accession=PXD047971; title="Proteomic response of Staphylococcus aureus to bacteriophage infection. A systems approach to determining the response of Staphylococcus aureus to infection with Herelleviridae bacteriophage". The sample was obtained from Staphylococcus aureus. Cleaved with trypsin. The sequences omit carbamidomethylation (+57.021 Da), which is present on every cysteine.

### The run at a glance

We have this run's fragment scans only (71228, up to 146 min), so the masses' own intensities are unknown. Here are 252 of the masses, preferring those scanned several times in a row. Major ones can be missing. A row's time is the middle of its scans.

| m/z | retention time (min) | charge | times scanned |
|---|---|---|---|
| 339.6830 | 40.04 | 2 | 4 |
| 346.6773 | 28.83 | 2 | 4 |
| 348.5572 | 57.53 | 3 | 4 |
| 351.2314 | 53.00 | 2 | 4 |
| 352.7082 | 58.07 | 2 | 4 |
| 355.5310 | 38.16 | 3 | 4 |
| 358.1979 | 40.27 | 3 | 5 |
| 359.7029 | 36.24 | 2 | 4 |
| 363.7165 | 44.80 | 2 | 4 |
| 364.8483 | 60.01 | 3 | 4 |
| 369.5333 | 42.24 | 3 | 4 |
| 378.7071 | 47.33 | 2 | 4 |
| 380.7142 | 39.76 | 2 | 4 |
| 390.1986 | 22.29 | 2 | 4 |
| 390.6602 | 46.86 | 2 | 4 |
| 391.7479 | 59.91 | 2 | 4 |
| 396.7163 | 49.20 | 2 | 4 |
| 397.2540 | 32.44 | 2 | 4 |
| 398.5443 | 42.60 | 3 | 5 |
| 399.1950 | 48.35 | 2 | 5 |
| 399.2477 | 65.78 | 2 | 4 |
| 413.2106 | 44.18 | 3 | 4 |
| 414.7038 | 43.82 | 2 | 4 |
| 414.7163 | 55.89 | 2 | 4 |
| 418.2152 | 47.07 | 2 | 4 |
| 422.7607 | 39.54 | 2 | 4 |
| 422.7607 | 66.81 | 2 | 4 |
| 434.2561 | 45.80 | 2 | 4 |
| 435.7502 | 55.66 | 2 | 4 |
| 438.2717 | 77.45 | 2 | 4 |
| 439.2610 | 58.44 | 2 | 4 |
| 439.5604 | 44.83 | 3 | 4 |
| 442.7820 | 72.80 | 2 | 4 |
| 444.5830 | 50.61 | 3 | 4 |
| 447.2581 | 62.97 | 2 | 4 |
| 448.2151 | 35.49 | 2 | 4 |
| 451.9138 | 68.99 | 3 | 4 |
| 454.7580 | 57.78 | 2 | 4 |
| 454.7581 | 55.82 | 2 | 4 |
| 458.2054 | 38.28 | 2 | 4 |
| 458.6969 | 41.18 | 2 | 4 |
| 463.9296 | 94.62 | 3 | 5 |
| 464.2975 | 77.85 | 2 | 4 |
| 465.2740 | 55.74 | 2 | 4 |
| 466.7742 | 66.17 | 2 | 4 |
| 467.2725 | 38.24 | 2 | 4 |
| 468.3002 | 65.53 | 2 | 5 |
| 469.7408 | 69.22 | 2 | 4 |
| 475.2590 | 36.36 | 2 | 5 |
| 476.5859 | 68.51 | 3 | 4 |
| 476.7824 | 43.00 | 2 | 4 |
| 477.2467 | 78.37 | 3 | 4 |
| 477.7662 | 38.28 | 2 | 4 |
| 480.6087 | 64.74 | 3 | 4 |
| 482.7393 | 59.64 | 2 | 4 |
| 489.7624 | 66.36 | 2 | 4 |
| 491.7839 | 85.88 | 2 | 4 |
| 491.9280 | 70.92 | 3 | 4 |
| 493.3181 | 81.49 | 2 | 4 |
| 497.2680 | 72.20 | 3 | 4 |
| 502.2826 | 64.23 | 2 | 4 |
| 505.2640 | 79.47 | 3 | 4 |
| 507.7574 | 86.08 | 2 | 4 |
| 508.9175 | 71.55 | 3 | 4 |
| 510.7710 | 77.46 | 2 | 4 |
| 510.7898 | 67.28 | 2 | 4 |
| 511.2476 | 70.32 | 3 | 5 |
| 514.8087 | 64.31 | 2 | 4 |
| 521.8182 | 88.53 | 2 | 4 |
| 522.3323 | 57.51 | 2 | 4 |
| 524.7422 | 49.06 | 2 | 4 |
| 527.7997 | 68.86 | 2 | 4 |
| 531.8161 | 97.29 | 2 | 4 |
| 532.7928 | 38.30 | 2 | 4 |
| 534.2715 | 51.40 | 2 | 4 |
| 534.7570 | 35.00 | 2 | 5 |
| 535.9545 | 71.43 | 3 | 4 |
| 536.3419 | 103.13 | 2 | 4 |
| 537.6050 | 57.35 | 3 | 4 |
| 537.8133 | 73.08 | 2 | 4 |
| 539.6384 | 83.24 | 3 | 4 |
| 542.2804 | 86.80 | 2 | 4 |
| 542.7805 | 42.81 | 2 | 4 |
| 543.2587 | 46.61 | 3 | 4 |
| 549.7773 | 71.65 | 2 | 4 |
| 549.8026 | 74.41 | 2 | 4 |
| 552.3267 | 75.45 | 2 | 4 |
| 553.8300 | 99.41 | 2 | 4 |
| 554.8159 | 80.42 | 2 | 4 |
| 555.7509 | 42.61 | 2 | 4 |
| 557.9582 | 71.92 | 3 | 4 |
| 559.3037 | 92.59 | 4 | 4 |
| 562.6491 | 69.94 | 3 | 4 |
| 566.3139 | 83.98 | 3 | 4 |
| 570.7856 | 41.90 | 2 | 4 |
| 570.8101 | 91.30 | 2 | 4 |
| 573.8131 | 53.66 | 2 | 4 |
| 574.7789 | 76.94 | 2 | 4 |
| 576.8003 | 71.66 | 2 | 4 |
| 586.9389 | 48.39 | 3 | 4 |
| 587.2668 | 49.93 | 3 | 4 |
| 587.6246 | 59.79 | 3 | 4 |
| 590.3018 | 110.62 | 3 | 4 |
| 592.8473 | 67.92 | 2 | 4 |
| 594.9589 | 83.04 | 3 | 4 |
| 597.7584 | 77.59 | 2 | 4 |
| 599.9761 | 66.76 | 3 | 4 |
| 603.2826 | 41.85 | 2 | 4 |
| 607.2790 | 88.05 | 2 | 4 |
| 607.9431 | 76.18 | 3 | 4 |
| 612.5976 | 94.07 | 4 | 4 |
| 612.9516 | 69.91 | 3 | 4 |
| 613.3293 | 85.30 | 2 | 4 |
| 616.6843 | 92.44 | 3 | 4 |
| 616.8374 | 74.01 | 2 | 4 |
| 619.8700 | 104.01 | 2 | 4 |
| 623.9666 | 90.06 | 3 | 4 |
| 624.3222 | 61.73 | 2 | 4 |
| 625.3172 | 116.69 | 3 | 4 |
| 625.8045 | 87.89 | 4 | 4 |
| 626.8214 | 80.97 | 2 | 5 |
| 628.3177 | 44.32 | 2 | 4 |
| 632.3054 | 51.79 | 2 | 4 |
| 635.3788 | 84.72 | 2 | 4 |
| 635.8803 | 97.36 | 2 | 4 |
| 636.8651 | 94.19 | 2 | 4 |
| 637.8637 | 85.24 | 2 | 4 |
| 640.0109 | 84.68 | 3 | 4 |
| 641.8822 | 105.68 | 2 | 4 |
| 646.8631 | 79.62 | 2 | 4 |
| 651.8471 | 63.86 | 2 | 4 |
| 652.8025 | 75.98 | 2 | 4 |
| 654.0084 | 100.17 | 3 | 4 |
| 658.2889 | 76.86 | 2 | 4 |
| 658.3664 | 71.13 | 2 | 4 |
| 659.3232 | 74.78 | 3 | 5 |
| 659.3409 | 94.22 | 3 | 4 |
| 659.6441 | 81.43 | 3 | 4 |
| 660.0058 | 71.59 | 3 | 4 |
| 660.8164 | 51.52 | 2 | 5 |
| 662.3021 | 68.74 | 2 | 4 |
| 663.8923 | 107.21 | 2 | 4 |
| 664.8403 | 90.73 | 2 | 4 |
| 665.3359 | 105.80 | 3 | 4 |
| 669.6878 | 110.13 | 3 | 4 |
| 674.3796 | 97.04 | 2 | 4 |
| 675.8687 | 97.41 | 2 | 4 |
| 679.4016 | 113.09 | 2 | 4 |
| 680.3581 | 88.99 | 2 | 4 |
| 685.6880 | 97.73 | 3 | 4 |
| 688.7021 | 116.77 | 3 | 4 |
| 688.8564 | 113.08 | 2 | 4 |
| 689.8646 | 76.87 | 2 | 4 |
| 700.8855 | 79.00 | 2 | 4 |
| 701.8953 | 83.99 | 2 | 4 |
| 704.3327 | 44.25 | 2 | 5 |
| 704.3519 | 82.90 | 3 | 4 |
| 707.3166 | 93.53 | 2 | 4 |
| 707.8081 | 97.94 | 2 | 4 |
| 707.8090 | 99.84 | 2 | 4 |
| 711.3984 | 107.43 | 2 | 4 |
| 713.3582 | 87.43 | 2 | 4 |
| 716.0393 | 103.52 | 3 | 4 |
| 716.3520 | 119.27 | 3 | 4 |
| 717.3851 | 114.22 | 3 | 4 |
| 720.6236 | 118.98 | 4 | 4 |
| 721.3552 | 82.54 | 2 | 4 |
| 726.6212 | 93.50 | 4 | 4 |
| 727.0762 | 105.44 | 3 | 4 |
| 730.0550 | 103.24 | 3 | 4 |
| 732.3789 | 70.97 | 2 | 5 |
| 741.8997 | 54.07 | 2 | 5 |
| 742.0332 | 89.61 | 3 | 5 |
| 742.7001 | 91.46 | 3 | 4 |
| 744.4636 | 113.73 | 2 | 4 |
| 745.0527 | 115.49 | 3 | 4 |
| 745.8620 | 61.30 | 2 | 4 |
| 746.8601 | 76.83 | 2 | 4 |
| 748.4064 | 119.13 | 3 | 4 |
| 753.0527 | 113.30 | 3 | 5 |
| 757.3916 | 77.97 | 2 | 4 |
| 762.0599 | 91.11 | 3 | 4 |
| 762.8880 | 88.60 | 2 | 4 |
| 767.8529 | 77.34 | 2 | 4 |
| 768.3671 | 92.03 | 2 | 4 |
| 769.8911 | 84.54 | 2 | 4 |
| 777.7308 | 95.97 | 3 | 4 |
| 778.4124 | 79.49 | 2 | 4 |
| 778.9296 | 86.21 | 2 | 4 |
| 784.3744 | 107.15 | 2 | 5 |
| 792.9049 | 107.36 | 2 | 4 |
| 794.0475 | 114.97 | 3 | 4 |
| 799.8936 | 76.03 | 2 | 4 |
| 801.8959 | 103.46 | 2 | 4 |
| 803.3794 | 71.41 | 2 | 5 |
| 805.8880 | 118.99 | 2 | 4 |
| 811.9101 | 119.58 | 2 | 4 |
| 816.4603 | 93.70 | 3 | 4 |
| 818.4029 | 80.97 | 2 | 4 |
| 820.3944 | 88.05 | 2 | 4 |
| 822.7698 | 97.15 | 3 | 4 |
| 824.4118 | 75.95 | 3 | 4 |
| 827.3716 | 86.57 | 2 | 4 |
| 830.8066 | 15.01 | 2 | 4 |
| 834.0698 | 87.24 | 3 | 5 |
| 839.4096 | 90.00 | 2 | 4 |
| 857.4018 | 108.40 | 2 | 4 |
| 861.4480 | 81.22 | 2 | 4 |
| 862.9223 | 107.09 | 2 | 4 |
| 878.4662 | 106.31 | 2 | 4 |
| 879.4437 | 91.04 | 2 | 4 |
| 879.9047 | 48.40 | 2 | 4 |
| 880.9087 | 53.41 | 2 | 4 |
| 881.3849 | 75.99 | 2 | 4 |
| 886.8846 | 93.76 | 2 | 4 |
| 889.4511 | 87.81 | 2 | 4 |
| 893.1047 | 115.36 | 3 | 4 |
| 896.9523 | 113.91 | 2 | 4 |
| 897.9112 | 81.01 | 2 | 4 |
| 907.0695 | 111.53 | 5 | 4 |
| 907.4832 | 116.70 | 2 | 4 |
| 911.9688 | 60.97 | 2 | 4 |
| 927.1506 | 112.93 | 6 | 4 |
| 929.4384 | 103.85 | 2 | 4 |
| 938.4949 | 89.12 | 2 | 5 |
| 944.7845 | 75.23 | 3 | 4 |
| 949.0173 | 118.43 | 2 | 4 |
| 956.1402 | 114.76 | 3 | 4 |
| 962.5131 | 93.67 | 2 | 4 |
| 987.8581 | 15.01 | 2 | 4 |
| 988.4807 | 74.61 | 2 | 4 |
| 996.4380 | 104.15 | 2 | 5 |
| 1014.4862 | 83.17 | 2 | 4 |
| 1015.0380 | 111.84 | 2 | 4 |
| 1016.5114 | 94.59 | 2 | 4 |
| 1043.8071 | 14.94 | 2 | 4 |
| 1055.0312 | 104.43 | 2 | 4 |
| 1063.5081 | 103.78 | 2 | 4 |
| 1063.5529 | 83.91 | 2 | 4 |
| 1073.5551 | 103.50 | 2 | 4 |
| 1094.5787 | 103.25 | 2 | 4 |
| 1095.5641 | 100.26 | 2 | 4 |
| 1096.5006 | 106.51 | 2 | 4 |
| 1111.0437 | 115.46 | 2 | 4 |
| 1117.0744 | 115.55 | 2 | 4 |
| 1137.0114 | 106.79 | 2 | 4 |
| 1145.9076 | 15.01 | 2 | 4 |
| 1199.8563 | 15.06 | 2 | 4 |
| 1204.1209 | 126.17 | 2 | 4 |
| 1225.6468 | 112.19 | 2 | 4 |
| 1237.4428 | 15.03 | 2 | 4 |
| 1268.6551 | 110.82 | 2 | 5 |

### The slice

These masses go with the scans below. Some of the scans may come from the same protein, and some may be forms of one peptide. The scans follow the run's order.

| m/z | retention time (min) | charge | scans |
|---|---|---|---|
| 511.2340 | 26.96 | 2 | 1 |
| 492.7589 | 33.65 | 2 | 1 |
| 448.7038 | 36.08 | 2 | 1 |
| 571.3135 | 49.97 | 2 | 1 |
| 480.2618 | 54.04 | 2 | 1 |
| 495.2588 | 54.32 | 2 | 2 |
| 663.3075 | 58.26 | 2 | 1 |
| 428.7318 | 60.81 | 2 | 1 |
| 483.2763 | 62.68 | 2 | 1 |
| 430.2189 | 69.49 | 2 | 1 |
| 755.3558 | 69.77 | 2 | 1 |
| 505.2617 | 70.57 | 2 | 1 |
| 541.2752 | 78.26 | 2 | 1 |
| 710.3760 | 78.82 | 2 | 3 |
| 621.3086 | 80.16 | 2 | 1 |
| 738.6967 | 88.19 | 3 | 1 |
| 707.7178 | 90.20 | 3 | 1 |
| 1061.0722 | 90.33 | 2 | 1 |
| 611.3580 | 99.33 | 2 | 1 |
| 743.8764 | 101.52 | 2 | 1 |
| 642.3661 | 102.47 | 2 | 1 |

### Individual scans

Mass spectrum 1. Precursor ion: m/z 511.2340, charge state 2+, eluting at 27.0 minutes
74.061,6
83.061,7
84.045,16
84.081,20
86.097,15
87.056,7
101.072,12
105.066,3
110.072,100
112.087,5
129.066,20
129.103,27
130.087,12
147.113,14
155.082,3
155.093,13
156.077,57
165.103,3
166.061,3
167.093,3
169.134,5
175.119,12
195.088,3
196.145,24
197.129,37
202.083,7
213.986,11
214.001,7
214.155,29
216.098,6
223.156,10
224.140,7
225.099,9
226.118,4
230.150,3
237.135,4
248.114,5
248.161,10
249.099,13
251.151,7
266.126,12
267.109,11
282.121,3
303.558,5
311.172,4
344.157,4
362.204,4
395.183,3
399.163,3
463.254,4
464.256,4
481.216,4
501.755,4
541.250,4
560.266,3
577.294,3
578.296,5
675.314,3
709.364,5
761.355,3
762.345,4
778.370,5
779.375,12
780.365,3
Candidate: HQFQHSTH (confidence 0.95)
Protein: Insulinase family protein (EIH03_14370, A0AB37XNM0)
Peaks accounted for:
m/z 74.061: Imm-T
m/z 84.045: Imm-Q-NH3
m/z 101.072: Imm-Q
m/z 110.072: Imm-H
m/z 156.077: y1
m/z 248.114: b2-H2O
m/z 249.099: b2-NH3
m/z 266.126: b2
m/z 344.157: y3
m/z 395.183: b3-H2O
m/z 481.216: y4
m/z 541.250: b4

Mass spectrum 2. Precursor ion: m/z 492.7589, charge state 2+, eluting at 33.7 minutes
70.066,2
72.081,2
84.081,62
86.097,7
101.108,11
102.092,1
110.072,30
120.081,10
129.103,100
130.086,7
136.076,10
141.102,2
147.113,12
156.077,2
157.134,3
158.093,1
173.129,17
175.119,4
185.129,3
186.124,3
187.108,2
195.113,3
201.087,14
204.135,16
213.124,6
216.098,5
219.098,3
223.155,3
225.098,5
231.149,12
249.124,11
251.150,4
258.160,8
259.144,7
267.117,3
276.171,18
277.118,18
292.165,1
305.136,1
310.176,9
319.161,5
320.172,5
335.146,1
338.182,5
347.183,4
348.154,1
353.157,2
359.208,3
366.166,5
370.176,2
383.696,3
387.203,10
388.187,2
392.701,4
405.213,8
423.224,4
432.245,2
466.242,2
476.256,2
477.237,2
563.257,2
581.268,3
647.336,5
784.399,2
Candidate: SIHSQIDGK (confidence 0.99)
Protein: Insulinase family protein (EIH03_14370, A0AB37XNM0)
Peaks accounted for:
m/z 84.081: Imm-K-NH3
m/z 86.097: Imm-L/I
m/z 101.108: Imm-K
m/z 110.072: Imm-H
m/z 129.103: y1-H2O
m/z 130.086: y1-NH3
m/z 147.113: y1
m/z 173.129: a2
m/z 186.124: y2-H2O
m/z 187.108: y2-NH3
m/z 204.135: y2
m/z 319.161: y3
m/z 320.172: b3-H2O
m/z 335.146: internal HSQ-H2O
m/z 338.182: b3
m/z 353.157: internal HSQ
m/z 383.696: y7-H2O^2
m/z 392.701: y7^2
m/z 432.245: y4
m/z 466.242: internal IHSQ
m/z 647.336: y6
m/z 784.399: y7

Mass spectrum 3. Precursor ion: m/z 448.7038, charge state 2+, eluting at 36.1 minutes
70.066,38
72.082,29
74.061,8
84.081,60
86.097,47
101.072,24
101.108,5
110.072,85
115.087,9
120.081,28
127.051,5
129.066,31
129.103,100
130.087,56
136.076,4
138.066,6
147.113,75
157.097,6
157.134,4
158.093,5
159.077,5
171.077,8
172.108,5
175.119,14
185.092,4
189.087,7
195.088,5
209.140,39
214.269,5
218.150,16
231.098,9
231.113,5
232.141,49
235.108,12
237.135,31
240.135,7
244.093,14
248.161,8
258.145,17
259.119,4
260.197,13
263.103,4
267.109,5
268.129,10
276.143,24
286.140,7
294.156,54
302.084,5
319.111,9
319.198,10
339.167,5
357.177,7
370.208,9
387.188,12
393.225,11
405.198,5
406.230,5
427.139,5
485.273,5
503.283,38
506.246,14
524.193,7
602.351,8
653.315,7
Candidate: AGDFTEEK (confidence 0.99)
Protein: Insulinase family protein (EIH03_14370, A0AB37XNM0)
Peaks accounted for:
m/z 74.061: Imm-T
m/z 84.081: Imm-K-NH3
m/z 101.072: a2
m/z 101.108: Imm-K
m/z 120.081: Imm-F
m/z 129.066: b2
m/z 129.103: y1-H2O
m/z 130.087: y1-NH3
m/z 147.113: y1
m/z 244.093: b3
m/z 258.145: y2-H2O
m/z 387.188: y3-H2O
m/z 405.198: y3
m/z 506.246: y4
m/z 653.315: y5
Probably co-isolated: GVHVPSTAK/2 at m/z 448.25, with b2 157.097, y2 218.150, b3 294.156, y3 319.198, b4 393.225, y4 406.230, y5 503.283, y6 602.351

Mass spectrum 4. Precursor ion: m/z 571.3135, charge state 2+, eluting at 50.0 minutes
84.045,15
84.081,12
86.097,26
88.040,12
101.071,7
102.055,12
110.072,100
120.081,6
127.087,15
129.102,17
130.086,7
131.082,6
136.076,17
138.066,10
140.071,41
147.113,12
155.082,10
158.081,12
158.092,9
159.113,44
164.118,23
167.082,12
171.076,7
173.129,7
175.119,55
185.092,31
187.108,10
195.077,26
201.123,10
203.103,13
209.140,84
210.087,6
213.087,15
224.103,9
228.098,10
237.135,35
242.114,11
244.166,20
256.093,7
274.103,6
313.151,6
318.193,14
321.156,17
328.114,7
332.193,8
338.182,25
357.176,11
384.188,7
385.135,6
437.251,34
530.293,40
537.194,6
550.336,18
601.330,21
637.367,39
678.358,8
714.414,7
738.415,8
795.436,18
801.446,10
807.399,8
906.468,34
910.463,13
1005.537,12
Candidate: SVGPSLAPTNAK (confidence 0.50) / SVGPSIAPTNAK (confidence 0.50)
Protein: DUF4352 domain-containing protein (QU38_04845, A0AA40JPN6)
Peaks accounted for (best match):
m/z 84.081: Imm-K-NH3
m/z 86.097: Imm-L/I
m/z 129.102: y1-H2O
m/z 130.086: y1-NH3
m/z 147.113: y1
m/z 159.113: a2
m/z 187.108: b2
m/z 201.123: y2-NH3
m/z 332.193: y3
m/z 530.293: y5
m/z 601.330: y6
m/z 714.414: y7
m/z 801.446: y8
m/z 906.468: b10-H2O
Probably co-isolated: ETDGTSIVYR/2 at m/z 570.78, with y1 175.119, y2 338.182, y3 437.251, y4 550.336, y5 637.367, y6 738.415, y7 795.436, y8 910.463

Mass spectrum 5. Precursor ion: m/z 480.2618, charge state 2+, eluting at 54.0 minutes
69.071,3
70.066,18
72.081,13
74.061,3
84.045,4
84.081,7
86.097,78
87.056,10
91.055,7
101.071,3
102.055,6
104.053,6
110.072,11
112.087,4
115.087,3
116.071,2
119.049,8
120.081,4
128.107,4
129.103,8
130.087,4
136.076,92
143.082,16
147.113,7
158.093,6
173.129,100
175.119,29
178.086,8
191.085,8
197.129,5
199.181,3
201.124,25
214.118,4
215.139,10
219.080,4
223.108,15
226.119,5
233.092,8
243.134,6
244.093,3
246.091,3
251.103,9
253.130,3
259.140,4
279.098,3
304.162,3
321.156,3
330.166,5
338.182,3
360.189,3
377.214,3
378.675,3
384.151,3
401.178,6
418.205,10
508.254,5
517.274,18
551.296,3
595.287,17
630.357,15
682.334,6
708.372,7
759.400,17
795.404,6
Candidate: SLEIVNER (confidence 0.99)
Protein: Insulinase family protein (EIH03_14370, A0AB37XNM0)
Peaks accounted for:
m/z 72.081: Imm-V
m/z 84.045: Imm-E-H2O
m/z 86.097: Imm-L/I
m/z 87.056: Imm-N
m/z 102.055: Imm-E
m/z 112.087: Imm-R-NH3
m/z 158.093: y1-NH3
m/z 173.129: a2
m/z 175.119: y1
m/z 201.124: b2
m/z 214.118: internal VN
m/z 215.139: internal LE-CO
m/z 243.134: internal LE
m/z 244.093: internal NE
m/z 259.140: y4^2
m/z 304.162: y2
m/z 330.166: b3
m/z 401.178: y3-NH3
m/z 418.205: y3
m/z 517.274: y4
m/z 630.357: y5
m/z 759.400: y6

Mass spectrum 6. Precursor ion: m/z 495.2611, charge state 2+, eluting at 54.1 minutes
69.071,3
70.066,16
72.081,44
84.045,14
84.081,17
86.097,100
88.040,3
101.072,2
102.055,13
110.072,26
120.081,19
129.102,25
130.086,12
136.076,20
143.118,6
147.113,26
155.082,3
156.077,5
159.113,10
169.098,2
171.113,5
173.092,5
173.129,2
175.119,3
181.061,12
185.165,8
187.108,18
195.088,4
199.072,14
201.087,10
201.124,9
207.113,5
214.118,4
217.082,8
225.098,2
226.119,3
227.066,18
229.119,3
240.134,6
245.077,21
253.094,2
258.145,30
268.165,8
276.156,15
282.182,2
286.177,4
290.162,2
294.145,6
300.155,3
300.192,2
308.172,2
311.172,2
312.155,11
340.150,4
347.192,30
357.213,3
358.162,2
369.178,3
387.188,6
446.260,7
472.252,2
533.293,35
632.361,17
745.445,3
Candidate: EDIVSVAEK (confidence 0.99)
Protein: Insulinase family protein (EIH03_14370, A0AB37XNM0)
Peaks accounted for:
m/z 72.081: Imm-V
m/z 84.045: Imm-E-H2O
m/z 84.081: Imm-K-NH3
m/z 86.097: Imm-L/I
m/z 88.040: Imm-D
m/z 102.055: a1
m/z 129.102: y1-H2O
m/z 130.086: y1-NH3
m/z 143.118: internal VA-CO
m/z 147.113: y1
m/z 159.113: internal VS-CO
m/z 169.098: internal VS-H2O
m/z 171.113: internal VA
m/z 173.092: internal AE-CO
m/z 187.108: internal VS
m/z 201.087: internal AE
m/z 201.124: internal DI-CO
m/z 217.082: a2
m/z 227.066: b2-H2O
m/z 229.119: internal DI
m/z 245.077: b2
m/z 258.145: y2-H2O
m/z 268.165: internal VSV-H2O
m/z 276.156: y2
m/z 282.182: internal IVS-H2O
m/z 286.177: internal VSV
m/z 300.155: internal VAE
m/z 300.192: internal IVS
m/z 308.172: y6-NH3^2
m/z 340.150: b3-H2O
m/z 347.192: y3
m/z 357.213: internal VSVA
m/z 358.162: b3
m/z 387.188: internal SVAE
m/z 446.260: y4
m/z 533.293: y5
m/z 632.361: y6
m/z 745.445: y7

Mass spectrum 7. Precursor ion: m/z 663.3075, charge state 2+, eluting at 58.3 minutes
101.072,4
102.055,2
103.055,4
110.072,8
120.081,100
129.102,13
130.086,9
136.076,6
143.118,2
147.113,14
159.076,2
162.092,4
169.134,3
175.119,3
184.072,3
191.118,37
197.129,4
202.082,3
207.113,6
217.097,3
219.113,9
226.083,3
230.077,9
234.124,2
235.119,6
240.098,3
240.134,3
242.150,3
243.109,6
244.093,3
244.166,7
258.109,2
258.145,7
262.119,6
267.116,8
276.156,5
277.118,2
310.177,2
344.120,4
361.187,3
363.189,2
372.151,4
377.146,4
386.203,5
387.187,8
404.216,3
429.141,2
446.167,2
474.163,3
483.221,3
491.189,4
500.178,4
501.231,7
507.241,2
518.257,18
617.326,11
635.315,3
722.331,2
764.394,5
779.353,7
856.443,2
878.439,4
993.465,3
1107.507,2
Candidate: AFNDNFVNQEK (confidence 0.99)
Protein: Insulinase family protein (EIH03_14370, A0AB37XNM0)
Peaks accounted for:
m/z 101.072: Imm-Q
m/z 102.055: Imm-E
m/z 120.081: Imm-F
m/z 129.102: y1-H2O
m/z 130.086: y1-NH3
m/z 147.113: y1
m/z 191.118: a2
m/z 202.082: internal ND-CO
m/z 219.113: b2
m/z 230.077: internal ND
m/z 234.124: internal FN-CO
m/z 240.098: internal QE-H2O
m/z 243.109: internal NQ
m/z 258.109: internal QE
m/z 258.145: y2-H2O
m/z 262.119: internal FN
m/z 276.156: y2
m/z 344.120: internal NDN
m/z 361.187: internal NFV
m/z 372.151: internal NQE
m/z 377.146: internal FND
m/z 386.203: y3-H2O
m/z 387.187: y3-NH3
m/z 404.216: y3
m/z 491.189: internal FNDN
m/z 501.231: y4-NH3
m/z 518.257: y4
m/z 617.326: y5
m/z 764.394: y6
m/z 878.439: y7
m/z 993.465: y8
m/z 1107.507: y9

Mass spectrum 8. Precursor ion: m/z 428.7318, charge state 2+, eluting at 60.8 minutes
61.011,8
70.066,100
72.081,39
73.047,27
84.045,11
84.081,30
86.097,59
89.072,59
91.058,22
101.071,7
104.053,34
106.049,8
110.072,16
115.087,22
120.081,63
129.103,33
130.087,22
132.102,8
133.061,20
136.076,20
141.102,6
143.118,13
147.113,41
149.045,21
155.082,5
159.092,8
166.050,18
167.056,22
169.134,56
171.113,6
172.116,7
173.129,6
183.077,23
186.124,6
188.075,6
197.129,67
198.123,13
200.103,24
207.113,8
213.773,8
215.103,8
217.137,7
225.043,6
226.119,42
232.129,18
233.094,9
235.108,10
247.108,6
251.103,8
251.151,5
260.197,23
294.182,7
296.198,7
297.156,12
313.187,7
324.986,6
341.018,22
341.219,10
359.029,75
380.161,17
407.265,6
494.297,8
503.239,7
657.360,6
Candidate: AQYSFLK (confidence 0.98)
Protein: Insulinase family protein (EIH03_14370, A0AB37XNM0)
Peaks accounted for:
m/z 84.045: Imm-Q-NH3
m/z 84.081: Imm-K-NH3
m/z 86.097: Imm-L/I
m/z 101.071: Imm-Q
m/z 120.081: Imm-F
m/z 129.103: y1-H2O
m/z 130.087: y1-NH3
m/z 136.076: Imm-Y
m/z 147.113: y1
m/z 183.077: b2-NH3
m/z 200.103: b2
m/z 260.197: y2
m/z 407.265: y3
m/z 494.297: y4
m/z 657.360: y5

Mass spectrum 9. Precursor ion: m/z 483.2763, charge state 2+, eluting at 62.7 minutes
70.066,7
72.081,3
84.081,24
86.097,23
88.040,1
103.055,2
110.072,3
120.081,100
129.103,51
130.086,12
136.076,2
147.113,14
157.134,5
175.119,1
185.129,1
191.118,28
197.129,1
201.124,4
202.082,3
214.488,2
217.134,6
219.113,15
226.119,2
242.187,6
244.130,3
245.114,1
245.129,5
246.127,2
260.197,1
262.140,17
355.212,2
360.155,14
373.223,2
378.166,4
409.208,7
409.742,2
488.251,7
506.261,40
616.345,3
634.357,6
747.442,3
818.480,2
Candidate: FALKPFDK (confidence 0.99)
Protein: Insulinase family protein (EIH03_14370, A0AB37XNM0)
Peaks accounted for:
m/z 70.066: Imm-P
m/z 84.081: Imm-K-NH3
m/z 86.097: Imm-L/I
m/z 88.040: Imm-D
m/z 120.081: Imm-F
m/z 129.103: y1-H2O
m/z 130.086: y1-NH3
m/z 147.113: y1
m/z 157.134: internal AL-CO
m/z 185.129: internal AL
m/z 191.118: a2
m/z 217.134: internal PF-CO
m/z 219.113: b2
m/z 242.187: internal LK
m/z 244.130: y2-H2O
m/z 245.114: y2-NH3
m/z 245.129: internal PF
m/z 262.140: y2
m/z 360.155: internal PFD
m/z 373.223: internal KPF
m/z 409.208: y3
m/z 409.742: y7^2
m/z 488.251: y4-H2O
m/z 506.261: y4
m/z 616.345: y5-H2O
m/z 634.357: y5
m/z 747.442: y6
m/z 818.480: y7

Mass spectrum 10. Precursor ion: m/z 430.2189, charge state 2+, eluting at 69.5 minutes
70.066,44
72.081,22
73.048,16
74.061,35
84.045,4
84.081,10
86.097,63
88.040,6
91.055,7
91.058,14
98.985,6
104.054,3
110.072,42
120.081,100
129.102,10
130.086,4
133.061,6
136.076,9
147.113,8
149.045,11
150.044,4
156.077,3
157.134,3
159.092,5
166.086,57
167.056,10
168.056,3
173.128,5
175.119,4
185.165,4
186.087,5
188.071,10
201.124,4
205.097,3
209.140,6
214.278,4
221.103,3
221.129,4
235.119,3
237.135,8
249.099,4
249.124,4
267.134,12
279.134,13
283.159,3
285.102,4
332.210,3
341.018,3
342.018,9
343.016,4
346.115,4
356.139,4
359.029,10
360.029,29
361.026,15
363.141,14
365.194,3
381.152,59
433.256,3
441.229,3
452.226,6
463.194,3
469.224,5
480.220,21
Candidate: DQHVITF (confidence 0.85)
Protein: Insulinase family protein (EIH03_14370, A0AB37XNM0)
Peaks accounted for:
m/z 72.081: Imm-V
m/z 74.061: Imm-T
m/z 84.045: Imm-Q-NH3
m/z 86.097: Imm-L/I
m/z 88.040: a1
m/z 110.072: Imm-H
m/z 120.081: Imm-F
m/z 166.086: y1
m/z 209.140: internal HV-CO
m/z 237.135: internal HV
m/z 249.124: y2-H2O
m/z 267.134: y2
m/z 363.141: b3-H2O
m/z 365.194: internal QHV
m/z 381.152: b3
m/z 452.226: a4
m/z 463.194: b4-NH3
m/z 480.220: b4

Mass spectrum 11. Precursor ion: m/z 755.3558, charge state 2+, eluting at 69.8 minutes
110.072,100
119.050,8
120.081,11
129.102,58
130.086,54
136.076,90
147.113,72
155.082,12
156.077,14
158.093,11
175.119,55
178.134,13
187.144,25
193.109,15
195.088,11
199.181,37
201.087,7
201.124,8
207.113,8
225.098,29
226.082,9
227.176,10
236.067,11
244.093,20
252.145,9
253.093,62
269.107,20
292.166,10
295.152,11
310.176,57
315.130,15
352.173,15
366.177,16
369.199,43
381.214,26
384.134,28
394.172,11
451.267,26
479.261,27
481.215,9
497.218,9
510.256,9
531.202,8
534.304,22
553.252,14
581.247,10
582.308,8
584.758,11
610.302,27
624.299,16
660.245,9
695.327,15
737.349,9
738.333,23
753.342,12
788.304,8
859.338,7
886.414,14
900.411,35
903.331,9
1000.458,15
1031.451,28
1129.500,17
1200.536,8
Candidate: LLDHMFENEAYK (confidence 0.99)
Protein: Insulinase family protein (EIH03_14370, A0AB37XNM0)
Peaks accounted for:
m/z 110.072: Imm-H
m/z 120.081: Imm-F
m/z 129.102: y1-H2O
m/z 130.086: y1-NH3
m/z 136.076: Imm-Y
m/z 147.113: y1
m/z 199.181: a2
m/z 201.087: internal EA
m/z 225.098: internal DH-CO
m/z 226.082: internal EN-H2O
m/z 227.176: b2
m/z 244.093: internal EN
m/z 253.093: internal DH
m/z 269.107: internal HM
m/z 292.166: y2-H2O
m/z 310.176: y2
m/z 315.130: internal NEA
m/z 366.177: internal LDH
m/z 381.214: y3
m/z 384.134: internal DHM
m/z 451.267: a4
m/z 479.261: b4
m/z 497.218: internal LDHM
m/z 510.256: y4
m/z 531.202: internal DHMF
m/z 582.308: a5
m/z 584.758: y9^2
m/z 610.302: b5
m/z 624.299: y5
m/z 753.342: y6
m/z 886.414: b7
m/z 900.411: y7
m/z 1000.458: b8
m/z 1031.451: y8
m/z 1129.500: b9
m/z 1200.536: b10

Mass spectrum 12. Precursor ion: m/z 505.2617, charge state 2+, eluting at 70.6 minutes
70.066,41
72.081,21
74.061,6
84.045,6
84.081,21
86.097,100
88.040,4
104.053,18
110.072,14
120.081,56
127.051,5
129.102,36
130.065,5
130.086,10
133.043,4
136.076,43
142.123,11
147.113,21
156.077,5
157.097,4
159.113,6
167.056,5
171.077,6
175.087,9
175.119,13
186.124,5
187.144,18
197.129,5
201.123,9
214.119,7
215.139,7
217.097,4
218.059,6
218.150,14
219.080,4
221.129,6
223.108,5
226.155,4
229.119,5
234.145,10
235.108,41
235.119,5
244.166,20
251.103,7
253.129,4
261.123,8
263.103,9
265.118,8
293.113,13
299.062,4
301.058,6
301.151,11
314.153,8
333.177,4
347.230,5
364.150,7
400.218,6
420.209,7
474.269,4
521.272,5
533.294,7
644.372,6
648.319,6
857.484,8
Candidate: ITFDLSDAK (confidence 0.99)
Protein: DUF4352 domain-containing protein (QU38_04845, A0AA40JPN6)
Peaks accounted for:
m/z 74.061: Imm-T
m/z 84.081: Imm-K-NH3
m/z 86.097: Imm-L/I
m/z 88.040: Imm-D
m/z 120.081: Imm-F
m/z 129.102: y1-H2O
m/z 130.086: y1-NH3
m/z 147.113: y1
m/z 187.144: a2
m/z 197.129: b2-H2O
m/z 201.123: y2-NH3
m/z 215.139: b2
m/z 218.150: y2
m/z 333.177: y3
m/z 364.150: internal TFD
m/z 420.209: y4
m/z 533.294: y5
m/z 648.319: y6

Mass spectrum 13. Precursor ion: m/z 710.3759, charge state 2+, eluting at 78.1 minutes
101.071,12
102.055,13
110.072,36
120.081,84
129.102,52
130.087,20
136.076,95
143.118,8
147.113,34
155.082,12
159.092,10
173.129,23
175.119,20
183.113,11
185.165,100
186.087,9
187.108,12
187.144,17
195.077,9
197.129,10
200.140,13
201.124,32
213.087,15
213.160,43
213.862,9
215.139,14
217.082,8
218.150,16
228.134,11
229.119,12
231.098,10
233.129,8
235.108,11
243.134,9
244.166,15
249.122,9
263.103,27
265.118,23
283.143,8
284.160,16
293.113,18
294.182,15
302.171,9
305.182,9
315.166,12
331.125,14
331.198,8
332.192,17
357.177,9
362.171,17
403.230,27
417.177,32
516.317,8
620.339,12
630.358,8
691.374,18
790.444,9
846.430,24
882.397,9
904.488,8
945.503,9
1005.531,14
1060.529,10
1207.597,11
Candidate: IVFDVSENIANAK (confidence 0.99)
Protein: DUF4352 domain-containing protein (QU38_04845, A0AA40JPN6)
Peaks accounted for:
m/z 102.055: Imm-E
m/z 120.081: Imm-F
m/z 129.102: y1-H2O
m/z 130.087: y1-NH3
m/z 147.113: y1
m/z 185.165: a2
m/z 200.140: y2-H2O
m/z 201.124: y2-NH3
m/z 213.160: b2
m/z 218.150: y2
m/z 315.166: y3-NH3
m/z 331.125: internal SEN
m/z 332.192: y3
m/z 357.177: internal ENI
m/z 362.171: internal VFD
m/z 403.230: y4
m/z 516.317: y5
m/z 630.358: y6
m/z 846.430: y8
m/z 945.503: y9
m/z 1060.529: y10
m/z 1207.597: y11

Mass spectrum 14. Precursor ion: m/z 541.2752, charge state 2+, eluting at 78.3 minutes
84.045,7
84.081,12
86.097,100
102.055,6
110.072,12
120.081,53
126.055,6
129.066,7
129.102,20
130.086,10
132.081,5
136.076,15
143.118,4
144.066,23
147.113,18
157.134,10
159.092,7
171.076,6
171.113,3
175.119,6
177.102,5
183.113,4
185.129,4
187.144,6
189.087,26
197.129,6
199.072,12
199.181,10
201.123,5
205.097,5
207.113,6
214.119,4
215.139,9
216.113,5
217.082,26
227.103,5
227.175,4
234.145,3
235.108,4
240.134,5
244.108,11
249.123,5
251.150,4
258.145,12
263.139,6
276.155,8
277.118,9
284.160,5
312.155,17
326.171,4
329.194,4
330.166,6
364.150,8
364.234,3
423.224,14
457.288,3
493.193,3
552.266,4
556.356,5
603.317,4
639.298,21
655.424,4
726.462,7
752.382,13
Candidate: DTIISEFEK (confidence 0.99)
Protein: Insulinase family protein (EIH03_14370, A0AB37XNM0)
Peaks accounted for:
m/z 84.045: Imm-E-H2O
m/z 84.081: Imm-K-NH3
m/z 86.097: Imm-L/I
m/z 102.055: Imm-E
m/z 120.081: Imm-F
m/z 129.102: y1-H2O
m/z 130.086: y1-NH3
m/z 147.113: y1
m/z 183.113: internal IS-H2O
m/z 187.144: internal TI-CO
m/z 189.087: a2
m/z 197.129: internal TI-H2O
m/z 199.072: b2-H2O
m/z 199.181: internal II-CO
m/z 201.123: internal IS
m/z 215.139: internal TI
m/z 217.082: b2
m/z 227.175: internal II
m/z 249.123: internal EF-CO
m/z 258.145: y2-H2O
m/z 276.155: y2
m/z 277.118: internal EF
m/z 312.155: b3-H2O
m/z 330.166: b3
m/z 364.150: internal SEF
m/z 423.224: y3
m/z 493.193: internal SEFE
m/z 552.266: y4
m/z 639.298: y5
m/z 752.382: y6

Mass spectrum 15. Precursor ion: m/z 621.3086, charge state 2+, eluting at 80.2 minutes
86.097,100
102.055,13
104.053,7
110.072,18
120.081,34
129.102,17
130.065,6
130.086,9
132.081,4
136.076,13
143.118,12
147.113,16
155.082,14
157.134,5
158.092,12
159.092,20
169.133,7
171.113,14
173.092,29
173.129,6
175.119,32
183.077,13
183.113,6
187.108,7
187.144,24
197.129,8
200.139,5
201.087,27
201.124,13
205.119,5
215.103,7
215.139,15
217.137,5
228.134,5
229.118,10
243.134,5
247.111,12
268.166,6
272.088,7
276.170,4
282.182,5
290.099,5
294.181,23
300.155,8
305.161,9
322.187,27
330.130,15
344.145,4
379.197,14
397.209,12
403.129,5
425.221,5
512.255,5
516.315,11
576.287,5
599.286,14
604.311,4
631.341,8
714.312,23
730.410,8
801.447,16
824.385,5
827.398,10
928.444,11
Candidate: EALTIDSSMFK (confidence 0.99)
Protein: DUF4352 domain-containing protein (QU38_04845, A0AA40JPN6)
Peaks accounted for:
m/z 86.097: Imm-L/I
m/z 102.055: a1
m/z 104.053: Imm-M
m/z 120.081: Imm-F
m/z 129.102: y1-H2O
m/z 130.086: y1-NH3
m/z 147.113: y1
m/z 173.092: a2
m/z 183.077: b2-H2O
m/z 187.144: internal LT-CO
m/z 197.129: internal LT-H2O
m/z 201.087: b2
m/z 201.124: internal ID-CO
m/z 215.139: internal LT
m/z 229.118: internal ID
m/z 272.088: internal DSS-H2O
m/z 276.170: y2-H2O
m/z 290.099: internal DSS
m/z 294.181: y2
m/z 397.209: b4-H2O
m/z 425.221: y3
m/z 512.255: y4
m/z 599.286: y5
m/z 714.312: y6
m/z 827.398: y7
m/z 928.444: y8

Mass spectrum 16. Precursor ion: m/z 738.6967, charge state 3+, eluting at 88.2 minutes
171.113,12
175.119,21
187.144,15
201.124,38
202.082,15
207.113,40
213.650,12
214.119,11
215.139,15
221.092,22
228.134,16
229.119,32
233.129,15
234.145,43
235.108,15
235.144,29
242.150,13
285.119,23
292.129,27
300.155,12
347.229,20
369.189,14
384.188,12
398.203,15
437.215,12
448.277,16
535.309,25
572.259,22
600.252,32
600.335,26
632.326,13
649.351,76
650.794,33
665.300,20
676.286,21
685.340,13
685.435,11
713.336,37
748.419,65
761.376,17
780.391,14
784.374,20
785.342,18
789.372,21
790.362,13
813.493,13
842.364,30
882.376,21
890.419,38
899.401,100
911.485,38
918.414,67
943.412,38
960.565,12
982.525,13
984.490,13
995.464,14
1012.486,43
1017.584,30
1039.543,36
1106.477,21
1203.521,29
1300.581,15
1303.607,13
Candidate: SFNNHLADLYGAYVNSTISK (confidence 0.99)
Protein: Insulinase family protein (EIH03_14370, A0AB37XNM0)
Peaks accounted for:
m/z 187.144: internal TI-CO
m/z 201.124: internal IS
m/z 202.082: internal NS
m/z 207.113: a2
m/z 214.119: internal VN
m/z 215.139: internal TI
m/z 221.092: internal YG
m/z 229.119: internal DL
m/z 234.145: y2
m/z 235.108: b2
m/z 292.129: internal YGA
m/z 300.155: internal LAD
m/z 347.229: y3
m/z 437.215: internal HLAD
m/z 448.277: y4
m/z 535.309: y5
m/z 572.259: a5
m/z 600.252: b5
m/z 632.326: y6-NH3
m/z 649.351: y6
m/z 685.340: a6
m/z 713.336: b6
m/z 748.419: y7
m/z 784.374: b7
m/z 882.376: b8-NH3
m/z 899.401: b8
m/z 911.485: y8
m/z 982.525: y9
m/z 984.490: a9
m/z 995.464: b9-NH3
m/z 1012.486: b9
m/z 1039.543: y10
m/z 1303.607: b12

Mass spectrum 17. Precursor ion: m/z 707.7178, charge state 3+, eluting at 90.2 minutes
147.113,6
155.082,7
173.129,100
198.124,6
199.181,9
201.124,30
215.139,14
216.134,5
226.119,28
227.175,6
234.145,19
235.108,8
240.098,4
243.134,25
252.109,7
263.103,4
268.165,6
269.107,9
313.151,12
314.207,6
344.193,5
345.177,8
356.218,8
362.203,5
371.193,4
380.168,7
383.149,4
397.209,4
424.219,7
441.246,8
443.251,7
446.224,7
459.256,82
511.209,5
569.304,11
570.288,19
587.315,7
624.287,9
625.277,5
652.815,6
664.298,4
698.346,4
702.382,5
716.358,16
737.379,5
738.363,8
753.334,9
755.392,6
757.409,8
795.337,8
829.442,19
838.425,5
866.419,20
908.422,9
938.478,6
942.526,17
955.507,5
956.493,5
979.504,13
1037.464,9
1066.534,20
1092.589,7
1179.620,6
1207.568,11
Candidate: SIIEIMHNQILLEQPQSK (confidence 0.99)
Protein: Insulinase family protein (EIH03_14370, A0AB37XNM0)
Peaks accounted for:
m/z 147.113: y1
m/z 173.129: a2
m/z 198.124: internal QP-CO
m/z 199.181: internal II-CO
m/z 201.124: b2
m/z 215.139: internal IE-CO
m/z 216.134: y2-H2O
m/z 226.119: internal QP
m/z 227.175: internal II
m/z 234.145: y2
m/z 243.134: internal IE
m/z 252.109: internal HN
m/z 269.107: internal MH
m/z 313.151: internal PQS
m/z 314.207: b3
m/z 344.193: y3-H2O
m/z 345.177: y3-NH3
m/z 356.218: internal IIE
m/z 362.203: y3
m/z 371.193: internal LEQ
m/z 380.168: internal HNQ
m/z 383.149: internal MHN
m/z 441.246: y4-H2O
m/z 443.251: b4
m/z 459.256: y4
m/z 511.209: internal MHNQ
m/z 569.304: y5-H2O
m/z 570.288: y5-NH3
m/z 587.315: y5
m/z 698.346: y6-H2O
m/z 716.358: y6
m/z 829.442: y7
m/z 938.478: b8
m/z 942.526: y8
m/z 979.504: b17-NH3^2
m/z 1066.534: b9
m/z 1179.620: b10

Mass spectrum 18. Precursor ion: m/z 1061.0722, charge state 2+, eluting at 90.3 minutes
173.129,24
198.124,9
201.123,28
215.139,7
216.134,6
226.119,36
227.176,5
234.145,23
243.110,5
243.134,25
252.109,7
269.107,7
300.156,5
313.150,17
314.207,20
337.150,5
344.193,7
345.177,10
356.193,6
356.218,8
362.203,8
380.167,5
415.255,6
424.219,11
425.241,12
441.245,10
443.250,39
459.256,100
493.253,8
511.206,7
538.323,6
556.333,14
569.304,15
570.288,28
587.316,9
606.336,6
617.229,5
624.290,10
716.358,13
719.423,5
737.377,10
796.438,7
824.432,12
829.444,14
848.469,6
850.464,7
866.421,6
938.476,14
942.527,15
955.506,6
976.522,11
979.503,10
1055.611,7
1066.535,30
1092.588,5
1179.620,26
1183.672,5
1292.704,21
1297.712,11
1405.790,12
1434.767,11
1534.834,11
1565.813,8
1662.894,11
The same neutral mass as scan 17, in a different charge state and at about the same time. The peaks in common include scan 17's b10, y2, y3, y4, y5, y6, y7 and y8.
Candidate: SIIEIMHNQILLEQPQSK (confidence 0.99)
Protein: Insulinase family protein (EIH03_14370, A0AB37XNM0)
Peaks accounted for:
m/z 173.129: a2
m/z 198.124: internal QP-CO
m/z 201.123: b2
m/z 215.139: internal IE-CO
m/z 216.134: y2-H2O
m/z 226.119: internal QP
m/z 227.176: internal II
m/z 234.145: y2
m/z 243.110: internal NQ
m/z 243.134: internal IE
m/z 252.109: internal HN
m/z 269.107: internal MH
m/z 313.150: internal PQS
m/z 314.207: b3
m/z 344.193: y3-H2O
m/z 345.177: y3-NH3
m/z 356.193: internal NQI
m/z 356.218: internal IIE
m/z 362.203: y3
m/z 380.167: internal HNQ
m/z 415.255: a4
m/z 425.241: b4-H2O
m/z 441.245: y4-H2O
m/z 443.250: b4
m/z 459.256: y4
m/z 493.253: internal HNQI
m/z 511.206: internal MHNQ
m/z 538.323: b5-H2O
m/z 556.333: b5
m/z 569.304: y5-H2O
m/z 570.288: y5-NH3
m/z 587.316: y5
m/z 716.358: y6
m/z 796.438: a7
m/z 824.432: b7
m/z 829.444: y7
m/z 938.476: b8
m/z 942.527: y8
m/z 979.503: b17-NH3^2
m/z 1055.611: y9
m/z 1066.535: b9
m/z 1179.620: b10
m/z 1183.672: y10
m/z 1292.704: b11
m/z 1297.712: y11
m/z 1405.790: b12
m/z 1434.767: y12
m/z 1534.834: b13
m/z 1565.813: y13
m/z 1662.894: b14

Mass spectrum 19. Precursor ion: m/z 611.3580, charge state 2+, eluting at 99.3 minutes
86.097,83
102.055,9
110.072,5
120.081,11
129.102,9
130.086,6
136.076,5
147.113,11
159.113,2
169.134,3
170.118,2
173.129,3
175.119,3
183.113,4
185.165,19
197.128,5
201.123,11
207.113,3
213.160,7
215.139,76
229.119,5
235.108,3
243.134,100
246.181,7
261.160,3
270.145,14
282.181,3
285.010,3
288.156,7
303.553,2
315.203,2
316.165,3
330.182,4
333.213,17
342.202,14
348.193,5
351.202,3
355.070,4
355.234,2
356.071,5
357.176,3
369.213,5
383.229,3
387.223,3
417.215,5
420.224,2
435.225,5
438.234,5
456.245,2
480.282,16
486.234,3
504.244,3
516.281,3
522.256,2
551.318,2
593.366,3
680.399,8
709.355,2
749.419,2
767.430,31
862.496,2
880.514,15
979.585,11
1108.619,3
Candidate: LEVISSLFSVK (confidence 0.99)
Protein: DUF4352 domain-containing protein (QU38_04845, A0AA40JPN6)
Peaks accounted for:
m/z 86.097: Imm-L/I
m/z 102.055: Imm-E
m/z 120.081: Imm-F
m/z 129.102: y1-H2O
m/z 130.086: y1-NH3
m/z 147.113: y1
m/z 173.129: internal IS-CO
m/z 183.113: internal IS-H2O
m/z 185.165: internal VI-CO
m/z 201.123: internal IS
m/z 207.113: internal FS-CO
m/z 213.160: internal VI
m/z 215.139: a2
m/z 229.119: internal EV
m/z 235.108: internal FS
m/z 243.134: b2
m/z 246.181: y2
m/z 261.160: internal LF
m/z 270.145: internal ISS-H2O
m/z 288.156: internal ISS
m/z 315.203: y3-H2O
m/z 330.182: internal SLF-H2O
m/z 333.213: y3
m/z 342.202: b3
m/z 348.193: internal SLF
m/z 387.223: internal VISS
m/z 435.225: internal SSLF
m/z 480.282: y4
m/z 593.366: y5
m/z 680.399: y6
m/z 749.419: y7-H2O
m/z 767.430: y7
m/z 862.496: y8-H2O
m/z 880.514: y8
m/z 979.585: y9
m/z 1108.619: y10

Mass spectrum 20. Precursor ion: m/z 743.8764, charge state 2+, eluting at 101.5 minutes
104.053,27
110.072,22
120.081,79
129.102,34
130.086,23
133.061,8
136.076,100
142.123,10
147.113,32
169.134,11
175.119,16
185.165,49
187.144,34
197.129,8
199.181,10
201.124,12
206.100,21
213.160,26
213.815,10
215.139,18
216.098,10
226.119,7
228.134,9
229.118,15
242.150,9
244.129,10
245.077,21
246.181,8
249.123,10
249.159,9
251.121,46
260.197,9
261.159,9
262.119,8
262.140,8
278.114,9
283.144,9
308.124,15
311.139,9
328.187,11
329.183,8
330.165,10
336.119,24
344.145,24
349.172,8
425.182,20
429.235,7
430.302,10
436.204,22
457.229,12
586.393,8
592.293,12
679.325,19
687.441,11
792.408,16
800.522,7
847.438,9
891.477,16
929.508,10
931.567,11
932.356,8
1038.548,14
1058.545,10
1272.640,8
Candidate: N[+0.9840]GYLFVLSGVSSDK (confidence 0.98)
Protein: Insulinase family protein (EIH03_14370, A0AB37XNM0)
Peaks accounted for:
m/z 120.081: Imm-F
m/z 129.102: y1-H2O
m/z 130.086: y1-NH3
m/z 136.076: Imm-Y
m/z 147.113: y1
m/z 244.129: y2-H2O
m/z 262.140: y2
m/z 308.124: a3
m/z 336.119: b3
m/z 349.172: y3
m/z 436.204: y4
m/z 592.293: y6
m/z 679.325: y7
m/z 792.408: y8
m/z 891.477: y9
m/z 1038.548: y10

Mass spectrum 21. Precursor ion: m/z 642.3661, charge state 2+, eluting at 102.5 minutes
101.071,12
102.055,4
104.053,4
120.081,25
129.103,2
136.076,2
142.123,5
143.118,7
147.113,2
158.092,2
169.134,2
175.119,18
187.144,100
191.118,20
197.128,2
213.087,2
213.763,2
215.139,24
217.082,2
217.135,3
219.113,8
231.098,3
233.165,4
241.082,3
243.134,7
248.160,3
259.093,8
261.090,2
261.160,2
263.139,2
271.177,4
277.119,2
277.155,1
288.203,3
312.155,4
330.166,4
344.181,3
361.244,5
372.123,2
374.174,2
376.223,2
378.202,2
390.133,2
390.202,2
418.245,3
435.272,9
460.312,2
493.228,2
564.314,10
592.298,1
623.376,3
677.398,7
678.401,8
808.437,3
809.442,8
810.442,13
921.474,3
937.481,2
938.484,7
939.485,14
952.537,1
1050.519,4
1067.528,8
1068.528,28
Candidate: AFLDTIYVLTK (confidence 0.99)
Protein: Insulinase family protein (EIH03_14370, A0AB37XNM0)
Peaks accounted for:
m/z 120.081: Imm-F
m/z 129.103: y1-H2O
m/z 136.076: Imm-Y
m/z 147.113: y1
m/z 191.118: a2
m/z 219.113: b2
m/z 248.160: y2
m/z 361.244: y3
m/z 460.312: y4
m/z 623.376: y5
m/z 952.537: y8

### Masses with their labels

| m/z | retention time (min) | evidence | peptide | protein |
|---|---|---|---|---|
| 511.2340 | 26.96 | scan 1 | HQFQHSTH | Insulinase family protein (A0AB37XNM0) |
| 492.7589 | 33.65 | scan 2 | SIHSQIDGK | Insulinase family protein (A0AB37XNM0) |
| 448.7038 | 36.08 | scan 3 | AGDFTEEK | Insulinase family protein (A0AB37XNM0) |
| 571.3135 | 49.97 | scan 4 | SVGPSLAPTNAK (I or L uncertain) | DUF4352 domain-containing protein (A0AA40JPN6) |
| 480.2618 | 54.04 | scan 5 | SLEIVNER | Insulinase family protein (A0AB37XNM0) |
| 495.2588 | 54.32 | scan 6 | EDIVSVAEK | Insulinase family protein (A0AB37XNM0) |
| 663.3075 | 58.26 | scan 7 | AFNDNFVNQEK | Insulinase family protein (A0AB37XNM0) |
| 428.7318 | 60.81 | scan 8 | AQYSFLK | Insulinase family protein (A0AB37XNM0) |
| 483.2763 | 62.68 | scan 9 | FALKPFDK | Insulinase family protein (A0AB37XNM0) |
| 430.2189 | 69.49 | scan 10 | DQHVITF | Insulinase family protein (A0AB37XNM0) |
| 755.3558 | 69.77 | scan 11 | LLDHMFENEAYK | Insulinase family protein (A0AB37XNM0) |
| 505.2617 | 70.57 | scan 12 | ITFDLSDAK | DUF4352 domain-containing protein (A0AA40JPN6) |
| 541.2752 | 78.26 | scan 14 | DTIISEFEK | Insulinase family protein (A0AB37XNM0) |
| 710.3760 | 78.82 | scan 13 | IVFDVSENIANAK | DUF4352 domain-containing protein (A0AA40JPN6) |
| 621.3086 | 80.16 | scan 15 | EALTIDSSMFK | DUF4352 domain-containing protein (A0AA40JPN6) |
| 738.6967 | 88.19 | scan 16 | SFNNHLADLYGAYVNSTISK | Insulinase family protein (A0AB37XNM0) |
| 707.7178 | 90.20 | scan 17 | SIIEIMHNQILLEQPQSK | Insulinase family protein (A0AB37XNM0) |
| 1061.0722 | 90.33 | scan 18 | SIIEIMHNQILLEQPQSK | Insulinase family protein (A0AB37XNM0) |
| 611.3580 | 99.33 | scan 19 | LEVISSLFSVK | DUF4352 domain-containing protein (A0AA40JPN6) |
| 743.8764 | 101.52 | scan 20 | N[+0.9840]GYLFVLSGVSSDK | Insulinase family protein (A0AB37XNM0) |
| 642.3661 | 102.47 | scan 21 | AFLDTIYVLTK | Insulinase family protein (A0AB37XNM0) |

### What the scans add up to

- Scans 1, 2, 3, 5, 6, 7, 8, 9, 10, 11, 14, 16, 17, 18, 20 and 21: 15 peptides of Insulinase family protein (EIH03_14370, A0AB37XNM0). These scans cover residues 61-80, 83-97, 126-136, 151-169, 221-236, 303-325, 331-339, 342-349, 370-387 and 400-419 of its 423 residues.
- Scans 4, 12, 13, 15 and 19: 5 peptides of DUF4352 domain-containing protein (QU38_04845, A0AA40JPN6). These scans cover residues 104-115, 131-141, 186-198, 202-212 and 214-222 of its 331 residues.